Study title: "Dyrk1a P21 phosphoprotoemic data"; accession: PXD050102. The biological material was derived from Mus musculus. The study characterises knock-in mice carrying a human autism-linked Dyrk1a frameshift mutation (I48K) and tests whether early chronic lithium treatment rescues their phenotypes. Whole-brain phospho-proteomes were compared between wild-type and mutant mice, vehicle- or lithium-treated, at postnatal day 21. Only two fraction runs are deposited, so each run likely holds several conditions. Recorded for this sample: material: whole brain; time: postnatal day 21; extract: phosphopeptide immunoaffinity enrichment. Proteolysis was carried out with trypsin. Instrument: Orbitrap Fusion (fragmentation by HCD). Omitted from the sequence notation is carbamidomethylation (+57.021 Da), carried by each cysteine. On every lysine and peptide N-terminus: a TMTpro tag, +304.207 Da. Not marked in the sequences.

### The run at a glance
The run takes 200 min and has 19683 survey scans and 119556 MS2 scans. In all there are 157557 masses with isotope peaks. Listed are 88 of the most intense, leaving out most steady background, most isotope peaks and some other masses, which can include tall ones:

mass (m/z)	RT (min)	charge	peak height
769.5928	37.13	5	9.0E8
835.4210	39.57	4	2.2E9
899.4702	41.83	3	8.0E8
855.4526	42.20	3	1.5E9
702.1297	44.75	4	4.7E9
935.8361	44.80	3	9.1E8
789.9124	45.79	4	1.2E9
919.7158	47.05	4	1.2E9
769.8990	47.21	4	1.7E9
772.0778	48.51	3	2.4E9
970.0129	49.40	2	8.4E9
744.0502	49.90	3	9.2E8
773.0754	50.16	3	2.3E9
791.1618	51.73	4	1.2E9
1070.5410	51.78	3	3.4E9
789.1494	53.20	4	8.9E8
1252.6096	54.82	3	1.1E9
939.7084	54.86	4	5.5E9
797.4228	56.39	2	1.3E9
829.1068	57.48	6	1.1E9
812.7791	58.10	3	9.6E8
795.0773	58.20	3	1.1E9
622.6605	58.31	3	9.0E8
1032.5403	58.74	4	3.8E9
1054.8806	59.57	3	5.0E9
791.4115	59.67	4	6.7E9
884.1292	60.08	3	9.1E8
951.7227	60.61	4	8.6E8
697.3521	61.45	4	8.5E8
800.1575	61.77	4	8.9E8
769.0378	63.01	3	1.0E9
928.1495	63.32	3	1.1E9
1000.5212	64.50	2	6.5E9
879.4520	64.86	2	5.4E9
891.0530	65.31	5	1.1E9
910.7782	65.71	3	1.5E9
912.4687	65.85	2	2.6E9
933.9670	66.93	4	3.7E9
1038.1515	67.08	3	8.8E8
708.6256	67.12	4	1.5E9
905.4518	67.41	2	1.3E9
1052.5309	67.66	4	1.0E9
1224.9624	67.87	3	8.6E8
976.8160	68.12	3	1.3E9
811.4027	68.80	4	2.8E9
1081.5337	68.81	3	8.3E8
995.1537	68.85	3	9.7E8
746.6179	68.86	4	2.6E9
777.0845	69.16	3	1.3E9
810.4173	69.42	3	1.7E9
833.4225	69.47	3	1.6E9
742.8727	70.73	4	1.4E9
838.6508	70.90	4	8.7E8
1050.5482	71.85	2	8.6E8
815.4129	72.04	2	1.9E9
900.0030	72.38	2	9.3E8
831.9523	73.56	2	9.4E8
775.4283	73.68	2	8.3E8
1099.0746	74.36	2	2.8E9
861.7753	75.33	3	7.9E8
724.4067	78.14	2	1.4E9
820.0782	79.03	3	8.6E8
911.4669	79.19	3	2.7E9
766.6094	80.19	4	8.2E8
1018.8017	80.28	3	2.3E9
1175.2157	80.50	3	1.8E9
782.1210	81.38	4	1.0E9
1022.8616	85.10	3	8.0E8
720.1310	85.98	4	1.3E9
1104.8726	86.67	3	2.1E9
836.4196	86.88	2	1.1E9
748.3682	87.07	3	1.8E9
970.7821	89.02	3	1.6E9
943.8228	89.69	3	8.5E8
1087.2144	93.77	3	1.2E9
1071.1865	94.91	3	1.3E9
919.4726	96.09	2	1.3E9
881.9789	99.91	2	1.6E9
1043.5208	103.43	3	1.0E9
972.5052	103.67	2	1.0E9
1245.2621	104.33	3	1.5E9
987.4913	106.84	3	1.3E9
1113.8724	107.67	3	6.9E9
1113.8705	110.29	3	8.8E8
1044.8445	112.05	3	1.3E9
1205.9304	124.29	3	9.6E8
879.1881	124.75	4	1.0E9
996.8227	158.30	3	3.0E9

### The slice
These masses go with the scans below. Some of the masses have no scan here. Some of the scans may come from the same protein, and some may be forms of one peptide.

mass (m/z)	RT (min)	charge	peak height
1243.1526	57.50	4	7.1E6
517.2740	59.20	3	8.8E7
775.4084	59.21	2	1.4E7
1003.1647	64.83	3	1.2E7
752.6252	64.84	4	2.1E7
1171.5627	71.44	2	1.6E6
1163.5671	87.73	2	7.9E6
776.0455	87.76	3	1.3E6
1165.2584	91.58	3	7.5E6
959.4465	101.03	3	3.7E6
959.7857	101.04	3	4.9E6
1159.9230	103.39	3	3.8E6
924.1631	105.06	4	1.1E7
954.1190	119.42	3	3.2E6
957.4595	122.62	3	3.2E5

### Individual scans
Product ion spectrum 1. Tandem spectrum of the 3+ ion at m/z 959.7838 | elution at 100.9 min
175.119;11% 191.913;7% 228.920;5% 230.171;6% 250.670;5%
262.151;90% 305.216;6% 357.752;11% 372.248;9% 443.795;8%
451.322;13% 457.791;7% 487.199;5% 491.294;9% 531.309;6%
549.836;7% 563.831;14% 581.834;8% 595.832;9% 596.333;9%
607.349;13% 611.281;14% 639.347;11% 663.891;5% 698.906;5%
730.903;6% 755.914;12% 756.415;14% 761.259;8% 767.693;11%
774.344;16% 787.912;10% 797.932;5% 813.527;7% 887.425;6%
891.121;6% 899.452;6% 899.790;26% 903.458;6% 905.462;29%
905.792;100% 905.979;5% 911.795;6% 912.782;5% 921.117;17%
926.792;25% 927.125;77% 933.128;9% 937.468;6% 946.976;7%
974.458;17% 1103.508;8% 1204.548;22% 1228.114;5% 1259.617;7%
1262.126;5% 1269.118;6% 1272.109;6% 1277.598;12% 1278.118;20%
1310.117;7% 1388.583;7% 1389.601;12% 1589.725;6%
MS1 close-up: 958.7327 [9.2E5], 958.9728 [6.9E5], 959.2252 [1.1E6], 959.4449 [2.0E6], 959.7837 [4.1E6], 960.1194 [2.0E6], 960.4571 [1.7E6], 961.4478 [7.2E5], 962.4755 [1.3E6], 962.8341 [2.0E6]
Sequence: RAPLATM[Oxidation]ESLS[Phospho]DTESLYSFDSR picked at isotope +1
Est. probability: 95%
Runners-up: -
Protein: Diacylglycerol lipase-alpha (Dagla, Q6WQJ1)
Annotation: 175.119: y1+, 262.151: y2+, 305.216: whole tag, 457.791: b6++, 531.309: b7++, 595.832: b8++, 596.333: b8++ 13C, 611.281: y5+, 639.347: b9++, 774.344: y6+, 787.912: b12-H3PO4++, 813.527: b5+, 887.425: y7+, 926.792: p-H3PO4+++, 927.125: p-H3PO4+++ 13C, 974.458: y8+, 1103.508: y9+, 1204.548: y10+

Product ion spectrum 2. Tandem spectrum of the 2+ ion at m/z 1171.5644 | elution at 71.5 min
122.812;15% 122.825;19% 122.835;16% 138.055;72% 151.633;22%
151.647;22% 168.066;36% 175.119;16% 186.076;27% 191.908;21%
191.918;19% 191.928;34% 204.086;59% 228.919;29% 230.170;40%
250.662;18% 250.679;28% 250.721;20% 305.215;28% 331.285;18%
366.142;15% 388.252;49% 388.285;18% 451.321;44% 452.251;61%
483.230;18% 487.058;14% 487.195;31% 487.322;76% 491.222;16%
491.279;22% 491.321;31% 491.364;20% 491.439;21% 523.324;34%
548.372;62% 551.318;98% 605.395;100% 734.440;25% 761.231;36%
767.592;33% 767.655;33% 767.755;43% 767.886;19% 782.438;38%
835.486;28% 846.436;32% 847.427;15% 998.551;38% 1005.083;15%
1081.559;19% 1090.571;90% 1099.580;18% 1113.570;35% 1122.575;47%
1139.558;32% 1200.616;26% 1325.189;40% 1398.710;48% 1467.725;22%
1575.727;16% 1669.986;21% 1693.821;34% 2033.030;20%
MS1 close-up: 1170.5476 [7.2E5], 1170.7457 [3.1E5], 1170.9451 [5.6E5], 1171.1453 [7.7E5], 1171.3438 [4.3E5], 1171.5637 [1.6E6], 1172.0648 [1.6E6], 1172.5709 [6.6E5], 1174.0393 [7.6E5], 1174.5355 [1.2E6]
Sequence: M[Oxidation]VPES[Phospho]PTSDYTEGPK
Est. probability: 99%
Runners-up: -
Protein: Diacylglycerol lipase-alpha (Dagla, Q6WQJ1)
Annotation: 305.215: whole tag, 451.321: y1+, 452.251: b1+, 487.322: b2-CH4SO+, 523.324: a2+, 548.372: y2+, 551.318: b2+, 605.395: y3+, 734.440: y4+, 835.486: y5+, 846.436: b5-H3PO4+, 847.427: y13-H3PO4++, 998.551: y6+, 1113.570: y7+, 1122.575: p-H3PO4++, 1139.558: p-CH4SO++, 1200.616: y8+, 1398.710: y10+, 1467.725: y11-H3PO4+, 1693.821: y13-H3PO4+

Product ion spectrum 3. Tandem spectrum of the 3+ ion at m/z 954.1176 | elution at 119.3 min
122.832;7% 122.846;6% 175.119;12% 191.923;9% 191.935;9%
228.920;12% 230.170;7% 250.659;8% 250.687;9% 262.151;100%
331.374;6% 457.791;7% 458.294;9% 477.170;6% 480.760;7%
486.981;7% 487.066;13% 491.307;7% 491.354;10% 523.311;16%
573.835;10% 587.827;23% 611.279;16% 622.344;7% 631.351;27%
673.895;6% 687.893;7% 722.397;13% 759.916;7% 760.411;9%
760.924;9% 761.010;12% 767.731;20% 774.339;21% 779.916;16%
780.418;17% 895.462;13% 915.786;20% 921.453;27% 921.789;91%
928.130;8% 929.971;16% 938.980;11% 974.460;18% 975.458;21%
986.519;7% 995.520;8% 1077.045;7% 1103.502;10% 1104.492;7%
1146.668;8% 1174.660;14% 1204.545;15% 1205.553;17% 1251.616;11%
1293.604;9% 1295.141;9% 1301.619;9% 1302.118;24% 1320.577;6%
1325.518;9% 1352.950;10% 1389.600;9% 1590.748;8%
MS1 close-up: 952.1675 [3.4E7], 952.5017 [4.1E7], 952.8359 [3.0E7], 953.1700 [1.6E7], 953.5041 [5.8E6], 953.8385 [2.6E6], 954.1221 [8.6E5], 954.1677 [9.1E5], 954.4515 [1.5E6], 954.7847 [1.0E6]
Sequence: RAPLATMESLS[Phospho]DTESLYSFDSR
Est. probability: 90%
Runners-up: RAPLATMES[Phospho]LSDTESLYSFDSR - 5%
The peaks do not settle the modification site.
Protein: Diacylglycerol lipase-alpha (Dagla, Q6WQJ1)
Annotation under the best match: 175.119: y1+, 262.151: y2+, 457.791: b6++, 523.311: b7++, 587.827: b8++, 611.279: y5+, 622.344: b9-H2O++, 631.351: b9++, 687.893: b10++, 722.397: b11-H3PO4++, 774.339: y6+, 779.916: b12-H3PO4++, 780.418: b12-H3PO4++ 13C, 921.453: p-H3PO4+++, 974.460: y8+, 975.458: y8+ 13C, 1103.502: y9+, 1146.668: a8+, 1174.660: b8+, 1204.545: y10+, 1205.553: y10+ 13C

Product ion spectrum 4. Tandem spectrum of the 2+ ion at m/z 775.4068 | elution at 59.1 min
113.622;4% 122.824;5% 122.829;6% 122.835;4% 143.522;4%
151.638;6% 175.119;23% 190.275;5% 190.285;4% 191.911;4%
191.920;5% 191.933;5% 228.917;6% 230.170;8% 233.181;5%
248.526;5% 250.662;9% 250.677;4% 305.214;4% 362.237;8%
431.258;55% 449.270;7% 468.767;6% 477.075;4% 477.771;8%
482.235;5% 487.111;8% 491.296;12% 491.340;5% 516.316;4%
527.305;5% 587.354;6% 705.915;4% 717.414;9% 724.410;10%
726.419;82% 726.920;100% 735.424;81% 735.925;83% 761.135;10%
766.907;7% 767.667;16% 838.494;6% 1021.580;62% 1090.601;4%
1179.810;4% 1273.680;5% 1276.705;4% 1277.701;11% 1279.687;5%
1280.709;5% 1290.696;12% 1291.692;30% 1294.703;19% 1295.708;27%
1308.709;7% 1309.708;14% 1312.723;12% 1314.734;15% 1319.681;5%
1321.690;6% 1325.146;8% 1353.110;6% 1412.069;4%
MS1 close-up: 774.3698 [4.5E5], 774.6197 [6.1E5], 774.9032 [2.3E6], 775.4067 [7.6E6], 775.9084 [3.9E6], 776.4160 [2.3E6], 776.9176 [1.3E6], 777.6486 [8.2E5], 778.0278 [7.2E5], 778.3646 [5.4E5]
Sequence: GS[Phospho]PSLHAVLER
Est. probability: 98%
Runners-up: -
Protein: Diacylglycerol lipase-alpha (Dagla, Q6WQJ1)
Annotation: 175.119: y1+, 305.214: whole tag, 362.237: b1+, 431.258: b2-H3PO4+, 468.767: b7-H3PO4++, 482.235: b6++, 516.316: y4+, 587.354: y5+, 724.410: y6+, 726.419: p-H3PO4++, 726.920: p-H3PO4++ 13C, 1021.580: y9+, 1090.601: y10-H3PO4+

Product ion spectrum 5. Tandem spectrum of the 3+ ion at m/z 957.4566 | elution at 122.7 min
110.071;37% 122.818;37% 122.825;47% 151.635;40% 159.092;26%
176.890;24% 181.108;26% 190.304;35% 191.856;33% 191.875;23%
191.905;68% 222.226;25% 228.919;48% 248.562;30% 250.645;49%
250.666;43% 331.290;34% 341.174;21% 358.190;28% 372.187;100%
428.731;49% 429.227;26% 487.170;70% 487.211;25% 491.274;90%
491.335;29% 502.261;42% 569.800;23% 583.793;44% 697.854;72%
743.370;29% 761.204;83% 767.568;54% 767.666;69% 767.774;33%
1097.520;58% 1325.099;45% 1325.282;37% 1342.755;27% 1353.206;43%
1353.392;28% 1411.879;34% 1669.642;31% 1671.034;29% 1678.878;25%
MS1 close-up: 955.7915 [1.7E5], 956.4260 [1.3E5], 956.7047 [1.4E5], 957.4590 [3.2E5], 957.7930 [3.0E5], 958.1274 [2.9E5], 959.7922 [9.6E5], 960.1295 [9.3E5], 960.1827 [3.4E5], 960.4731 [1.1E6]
Sequence: DEGHLFYIDPAIPEENPS[Phospho]LSSR
Est. probability: 40%
Runners-up: DEGHLFYIDPAIPEENPSLS[Phospho]SR - 25%; DEGHLFYIDPAIPEENPSLSS[Phospho]R - 25%
The peaks do not settle the modification site.
Protein: Diacylglycerol lipase-alpha (Dagla, Q6WQJ1)
Annotation under the best match: 110.071: immonium H, 372.187: b4++, 428.731: b5++, 502.261: b6++, 583.793: b7++, 697.854: b9++, 743.370: b4+, 1097.520: y10-H3PO4+

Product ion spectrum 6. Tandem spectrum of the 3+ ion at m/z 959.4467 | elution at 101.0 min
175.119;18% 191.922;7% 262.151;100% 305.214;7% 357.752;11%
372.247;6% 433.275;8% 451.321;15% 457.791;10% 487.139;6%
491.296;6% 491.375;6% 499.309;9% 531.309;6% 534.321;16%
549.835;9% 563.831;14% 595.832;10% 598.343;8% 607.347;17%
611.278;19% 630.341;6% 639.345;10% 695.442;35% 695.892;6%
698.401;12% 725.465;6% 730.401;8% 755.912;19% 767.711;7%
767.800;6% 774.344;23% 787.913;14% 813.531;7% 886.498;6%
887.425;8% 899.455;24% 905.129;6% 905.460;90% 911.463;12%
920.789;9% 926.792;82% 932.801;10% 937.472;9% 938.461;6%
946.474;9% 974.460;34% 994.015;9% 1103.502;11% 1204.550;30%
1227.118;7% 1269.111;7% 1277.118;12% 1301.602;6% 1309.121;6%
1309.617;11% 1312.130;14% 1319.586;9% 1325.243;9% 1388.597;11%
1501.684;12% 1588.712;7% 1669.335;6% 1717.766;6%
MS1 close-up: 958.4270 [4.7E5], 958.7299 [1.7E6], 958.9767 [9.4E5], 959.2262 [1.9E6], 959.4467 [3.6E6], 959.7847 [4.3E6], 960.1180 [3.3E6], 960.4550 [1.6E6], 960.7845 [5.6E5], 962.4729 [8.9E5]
Against scan 3, the neutral mass is about 15.99 Da heavier. Shared peaks include scan 3's b6++, y1+, y2+, y5+, y6+, y8+, y9+ and y10+. Shifted by that mass, divided by the ion's charge: that scan's b7++ to 531.309, b8++ to 595.832, b9++ to 639.345, b10++ to 695.892.
Sequence: RAPLATM[Oxidation]ESLS[Phospho]DTESLYSFDSR
Est. probability: 98%
Runners-up: -
Protein: Diacylglycerol lipase-alpha (Dagla, Q6WQJ1)
Annotation: 175.119: y1+, 262.151: y2+, 305.214: whole tag, 457.791: b6++, 531.309: b7++, 595.832: b8++, 611.278: y5+, 630.341: b9-H2O++, 639.345: b9++, 695.892: b10++, 725.465: b4-NH3+, 730.401: b11-H3PO4++, 774.344: y6+, 787.913: b12-H3PO4++, 813.531: b5+, 887.425: y7+, 926.792: p-H3PO4+++, 946.474: b15-H3PO4++, 974.460: y8+, 1103.502: y9+, 1204.550: y10+, 1319.586: y11+, 1388.597: y12-H3PO4+, 1501.684: y13-H3PO4+, 1588.712: y14-H3PO4+, 1717.766: y15-H3PO4+

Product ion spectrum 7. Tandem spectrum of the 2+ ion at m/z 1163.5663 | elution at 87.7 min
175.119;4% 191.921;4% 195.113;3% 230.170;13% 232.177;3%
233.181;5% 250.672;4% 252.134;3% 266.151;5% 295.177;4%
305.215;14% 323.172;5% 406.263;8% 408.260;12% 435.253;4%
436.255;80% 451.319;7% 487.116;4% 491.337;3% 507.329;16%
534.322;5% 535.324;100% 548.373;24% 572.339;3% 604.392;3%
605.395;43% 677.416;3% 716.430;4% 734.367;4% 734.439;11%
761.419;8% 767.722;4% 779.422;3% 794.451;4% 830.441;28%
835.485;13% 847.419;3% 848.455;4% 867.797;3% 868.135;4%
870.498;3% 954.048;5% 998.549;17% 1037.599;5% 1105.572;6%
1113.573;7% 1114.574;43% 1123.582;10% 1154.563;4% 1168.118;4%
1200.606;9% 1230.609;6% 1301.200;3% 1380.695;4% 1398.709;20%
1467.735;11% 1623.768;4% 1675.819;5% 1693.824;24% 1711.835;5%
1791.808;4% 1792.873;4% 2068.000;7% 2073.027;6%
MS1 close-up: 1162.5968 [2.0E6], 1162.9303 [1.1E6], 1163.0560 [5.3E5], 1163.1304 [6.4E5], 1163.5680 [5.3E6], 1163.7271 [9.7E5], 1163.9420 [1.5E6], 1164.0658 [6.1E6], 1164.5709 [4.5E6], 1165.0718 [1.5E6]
Compared with scan 2, this peptide measures about 16.00 Da lighter. The peaks in common include scan 2's y2+, y3+, y4+, y5+, y6+, y7+, y8+ and y10+. Shifted by that mass: scan 2's b1+ to 436.255, b2+ to 535.324.
Sequence: MVPES[Phospho]PTSDYTEGPK
Est. probability: 98%
Runners-up: -
Protein: Diacylglycerol lipase-alpha (Dagla, Q6WQJ1)
Annotation: 305.215: whole tag, 408.260: a1+, 436.255: b1+, 451.319: y1+, 507.329: a2+, 535.324: b2+, 548.373: y2+, 605.395: y3+, 716.430: y4-H2O+, 734.367: y11-H3PO4++, 734.439: y4+, 761.419: b4+, 830.441: b5-H3PO4+, 835.485: y5+, 847.419: y13-H3PO4++, 998.549: y6+, 1113.573: y7+, 1114.574: p-H3PO4++, 1154.563: p-H2O++, 1200.606: y8+, 1230.609: b9-H3PO4+, 1380.695: y10-H2O+, 1398.709: y10+, 1467.735: y11-H3PO4+, 1623.768: b12-H3PO4+, 1693.824: y13-H3PO4+, 1791.808: y13+

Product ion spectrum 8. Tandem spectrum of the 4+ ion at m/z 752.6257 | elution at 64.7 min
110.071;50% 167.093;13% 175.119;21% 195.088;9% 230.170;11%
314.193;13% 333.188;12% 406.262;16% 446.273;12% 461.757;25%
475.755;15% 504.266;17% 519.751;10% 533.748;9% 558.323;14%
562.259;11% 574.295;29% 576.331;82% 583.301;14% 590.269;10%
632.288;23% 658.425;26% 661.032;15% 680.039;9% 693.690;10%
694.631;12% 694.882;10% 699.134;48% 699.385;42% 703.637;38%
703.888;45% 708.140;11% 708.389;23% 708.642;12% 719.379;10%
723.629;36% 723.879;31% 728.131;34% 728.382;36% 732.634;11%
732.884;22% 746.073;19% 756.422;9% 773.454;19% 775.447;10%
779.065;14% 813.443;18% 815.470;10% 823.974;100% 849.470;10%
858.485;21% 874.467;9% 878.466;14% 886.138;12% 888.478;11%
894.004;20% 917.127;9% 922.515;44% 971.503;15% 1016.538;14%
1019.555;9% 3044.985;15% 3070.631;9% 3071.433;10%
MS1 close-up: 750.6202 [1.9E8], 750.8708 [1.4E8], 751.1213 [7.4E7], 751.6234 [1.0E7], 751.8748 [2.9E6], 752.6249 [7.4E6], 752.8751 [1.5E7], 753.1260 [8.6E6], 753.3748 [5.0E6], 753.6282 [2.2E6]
Sequence: TST[Phospho]PTGHGAS[Phospho]PTKQDDLVISAR
Est. probability: 70%
Runners-up: TS[Phospho]TPTGHGAS[Phospho]PTKQDDLVISAR - 30%
The peaks do not settle the modification site.
Protein: Diacylglycerol lipase-alpha (Dagla, Q6WQJ1)
Annotation under the best match: 110.071: immonium H, 167.093: internal GH-CO, 175.119: y1+, 195.088: internal GH, 333.188: y3+, 406.262: b1+, 446.273: y4+, 533.748: b7++, 562.259: b8++, 576.331: b3-H3PO4+, 632.288: b10-H3PO4++, 658.425: y6+, 693.690: y16+++, 728.131: p-H3PO4++++, 728.382: p-H3PO4++++ 13C, 756.422: y7-NH3+, 773.454: y7+, 775.447: y11++, 823.974: y12++, 858.485: y13-H3PO4++, 888.478: y8+, 894.004: y14-H3PO4++, 922.515: y15-H3PO4++, 971.503: y15++, 1016.538: y9+, 1019.555: y17-H3PO4++

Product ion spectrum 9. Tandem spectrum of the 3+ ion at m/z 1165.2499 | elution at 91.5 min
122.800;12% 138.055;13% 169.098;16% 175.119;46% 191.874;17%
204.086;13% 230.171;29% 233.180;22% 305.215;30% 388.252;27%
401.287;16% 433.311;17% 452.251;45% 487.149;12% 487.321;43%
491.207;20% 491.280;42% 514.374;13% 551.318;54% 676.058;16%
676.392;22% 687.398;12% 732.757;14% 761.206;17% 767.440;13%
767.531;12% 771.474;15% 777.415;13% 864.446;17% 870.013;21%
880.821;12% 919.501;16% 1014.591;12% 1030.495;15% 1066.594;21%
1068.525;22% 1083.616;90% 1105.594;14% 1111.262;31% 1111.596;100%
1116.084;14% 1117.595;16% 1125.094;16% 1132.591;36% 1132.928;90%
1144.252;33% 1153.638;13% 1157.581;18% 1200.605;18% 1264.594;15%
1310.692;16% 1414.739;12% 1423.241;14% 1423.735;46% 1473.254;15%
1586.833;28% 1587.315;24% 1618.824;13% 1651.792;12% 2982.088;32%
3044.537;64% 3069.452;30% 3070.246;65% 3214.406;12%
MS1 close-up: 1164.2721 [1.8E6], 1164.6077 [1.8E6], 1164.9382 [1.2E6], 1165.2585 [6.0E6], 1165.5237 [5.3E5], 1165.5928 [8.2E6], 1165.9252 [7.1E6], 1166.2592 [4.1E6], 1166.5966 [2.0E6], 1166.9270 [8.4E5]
Sequence: M[Oxidation]VPESPTSDYTEGPKS[Phospho]PSQQEILLR
Est. probability: 90%
Runners-up: -
Protein: Diacylglycerol lipase-alpha (Dagla, Q6WQJ1)
Annotation: 175.119: y1+, 305.215: whole tag, 401.287: y3+, 452.251: b1+, 487.321: b2-CH4SO+, 514.374: y4+, 551.318: b2+, 771.474: y6+, 777.415: b4+, 864.446: b5+, 870.013: y13-H3PO4++, 1066.594: y9-NH3+, 1083.616: y9+, 1132.591: p-H3PO4+++, 1132.928: p-H3PO4+++ 13C, 1200.605: b9-CH4SO+, 1264.594: b9+, 1423.241: y23-H3PO4++, 1423.735: y23-H3PO4++ 13C, 1651.792: b24-NH3++

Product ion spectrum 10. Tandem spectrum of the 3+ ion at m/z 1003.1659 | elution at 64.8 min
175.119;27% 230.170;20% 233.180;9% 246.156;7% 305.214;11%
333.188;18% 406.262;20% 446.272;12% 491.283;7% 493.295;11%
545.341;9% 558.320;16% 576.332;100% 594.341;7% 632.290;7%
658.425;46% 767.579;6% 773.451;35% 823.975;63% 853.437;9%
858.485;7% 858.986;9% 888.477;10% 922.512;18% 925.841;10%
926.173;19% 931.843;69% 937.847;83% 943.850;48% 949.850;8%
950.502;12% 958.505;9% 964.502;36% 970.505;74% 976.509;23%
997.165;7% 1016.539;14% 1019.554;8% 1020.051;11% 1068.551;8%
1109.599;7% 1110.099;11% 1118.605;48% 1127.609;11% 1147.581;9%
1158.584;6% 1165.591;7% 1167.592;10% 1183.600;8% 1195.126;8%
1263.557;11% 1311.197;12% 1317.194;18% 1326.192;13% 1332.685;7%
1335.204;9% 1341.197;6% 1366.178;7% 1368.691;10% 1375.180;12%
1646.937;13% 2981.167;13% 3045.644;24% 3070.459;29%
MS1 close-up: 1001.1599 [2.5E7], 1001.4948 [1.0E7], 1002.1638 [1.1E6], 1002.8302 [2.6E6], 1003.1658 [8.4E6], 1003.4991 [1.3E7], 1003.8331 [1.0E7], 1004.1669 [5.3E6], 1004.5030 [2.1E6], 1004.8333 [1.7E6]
Sequence: TST[Phospho]PTGHGAS[Phospho]PTKQDDLVISAR
Est. probability: 80%
Runners-up: TSTPT[Phospho]GHGAS[Phospho]PTKQDDLVISAR - 20%
The peaks do not settle the modification site.
Protein: Diacylglycerol lipase-alpha (Dagla, Q6WQJ1)
Annotation under the best match: 175.119: y1+, 246.156: y2+, 305.214: whole tag, 333.188: y3+, 406.262: b1+, 446.272: y4+, 493.295: b2+, 545.341: y5+, 576.332: b3-H3PO4+, 632.290: b10-H3PO4++, 658.425: y6+, 773.451: y7+, 823.975: y12++, 858.485: y13-H3PO4++, 858.986: y13-H3PO4++ 13C, 888.477: y8+, 922.512: y15-H3PO4++, 970.505: p-H3PO4+++, 997.165: p-H2O+++, 1016.539: y9+, 1019.554: y17-H3PO4++, 1020.051: y17-H3PO4++ 13C, 1068.551: y17++, 1118.605: y19-H3PO4++, 1158.584: y19-H2O++, 1167.592: y19++, 1332.685: b20-H3PO4++, 1646.937: y12+

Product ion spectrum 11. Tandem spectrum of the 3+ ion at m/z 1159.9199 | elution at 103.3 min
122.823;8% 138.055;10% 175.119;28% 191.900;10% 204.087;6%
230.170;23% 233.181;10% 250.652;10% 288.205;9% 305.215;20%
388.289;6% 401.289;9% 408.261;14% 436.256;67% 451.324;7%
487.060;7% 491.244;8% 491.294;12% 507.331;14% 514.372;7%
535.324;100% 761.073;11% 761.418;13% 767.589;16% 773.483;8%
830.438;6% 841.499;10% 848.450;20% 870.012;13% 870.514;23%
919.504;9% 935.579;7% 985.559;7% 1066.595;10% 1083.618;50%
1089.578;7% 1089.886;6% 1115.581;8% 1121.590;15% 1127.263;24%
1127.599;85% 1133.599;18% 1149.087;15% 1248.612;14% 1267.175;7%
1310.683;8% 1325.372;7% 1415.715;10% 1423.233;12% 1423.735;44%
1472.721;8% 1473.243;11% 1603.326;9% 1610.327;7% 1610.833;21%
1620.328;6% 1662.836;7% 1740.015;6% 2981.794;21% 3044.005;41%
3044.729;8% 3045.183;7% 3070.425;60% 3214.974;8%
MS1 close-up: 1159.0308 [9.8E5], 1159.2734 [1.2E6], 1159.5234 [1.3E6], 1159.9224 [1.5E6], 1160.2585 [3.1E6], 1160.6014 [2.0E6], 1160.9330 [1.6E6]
Relative to scan 9, the neutral mass is about 15.99 Da lighter. The peaks in common include that scan's y1+, y3+, y4+ and y9+. Moved by the same mass: scan 9's b1+ to 436.256, b2+ to 535.324, b4+ to 761.418, b5+ to 848.450, b9+ to 1248.612.
Sequence: MVPESPTSDYTEGPKS[Phospho]PSQQEILLR
Est. probability: 99%
Runners-up: -
Protein: Diacylglycerol lipase-alpha (Dagla, Q6WQJ1)
Annotation: 175.119: y1+, 288.205: y2+, 305.215: whole tag, 401.289: y3+, 408.261: a1+, 436.256: b1+, 507.331: a2+, 514.372: y4+, 535.324: b2+, 761.418: b4+, 830.438: b5-H2O+, 841.499: y12-H3PO4++, 848.450: b5+, 870.012: y13-H3PO4++, 870.514: y13-H3PO4++ 13C, 1066.595: y9-NH3+, 1083.618: y9+, 1115.581: y16++, 1127.263: p-H3PO4+++, 1127.599: p-H3PO4+++ 13C, 1133.599: b8+, 1149.087: b16-H3PO4++, 1248.612: b9+, 1423.233: y23-H3PO4++, 1603.326: b24-H3PO4++

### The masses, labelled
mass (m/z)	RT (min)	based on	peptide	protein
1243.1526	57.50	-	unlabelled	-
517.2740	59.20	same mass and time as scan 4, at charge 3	GS[Phospho]PSLHAVLER	Dagla
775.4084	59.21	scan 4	GS[Phospho]PSLHAVLER	Dagla
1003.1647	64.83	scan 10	TST[Phospho]PTGHGAS[Phospho]PTKQDDLVISAR (site uncertain)	Dagla
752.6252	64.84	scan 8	TST[Phospho]PTGHGAS[Phospho]PTKQDDLVISAR (site uncertain)	Dagla
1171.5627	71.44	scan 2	M[Oxidation]VPES[Phospho]PTSDYTEGPK	Dagla
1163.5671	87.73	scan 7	MVPES[Phospho]PTSDYTEGPK	Dagla
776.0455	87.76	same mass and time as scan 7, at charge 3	MVPES[Phospho]PTSDYTEGPK	Dagla
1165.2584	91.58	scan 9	M[Oxidation]VPESPTSDYTEGPKS[Phospho]PSQQEILLR	Dagla
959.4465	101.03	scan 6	RAPLATM[Oxidation]ESLS[Phospho]DTESLYSFDSR	Dagla
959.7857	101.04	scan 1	RAPLATM[Oxidation]ESLS[Phospho]DTESLYSFDSR picked at isotope +1	Dagla
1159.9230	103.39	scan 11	MVPESPTSDYTEGPKS[Phospho]PSQQEILLR	Dagla
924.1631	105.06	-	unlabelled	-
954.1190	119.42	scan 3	RAPLATMESLS[Phospho]DTESLYSFDSR (site uncertain)	Dagla
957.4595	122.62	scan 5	DEGHLFYIDPAIPEENPS[Phospho]LSSR (site uncertain)	Dagla

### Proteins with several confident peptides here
- Scans 1, 2, 3, 4, 5, 6, 7, 8, 9, 10 and 11: 6 peptides of Diacylglycerol lipase-alpha (Dagla, Q6WQJ1). These scans cover residues 776-797, 807-839, 939-963 and 1023-1044 of its 1044 residues.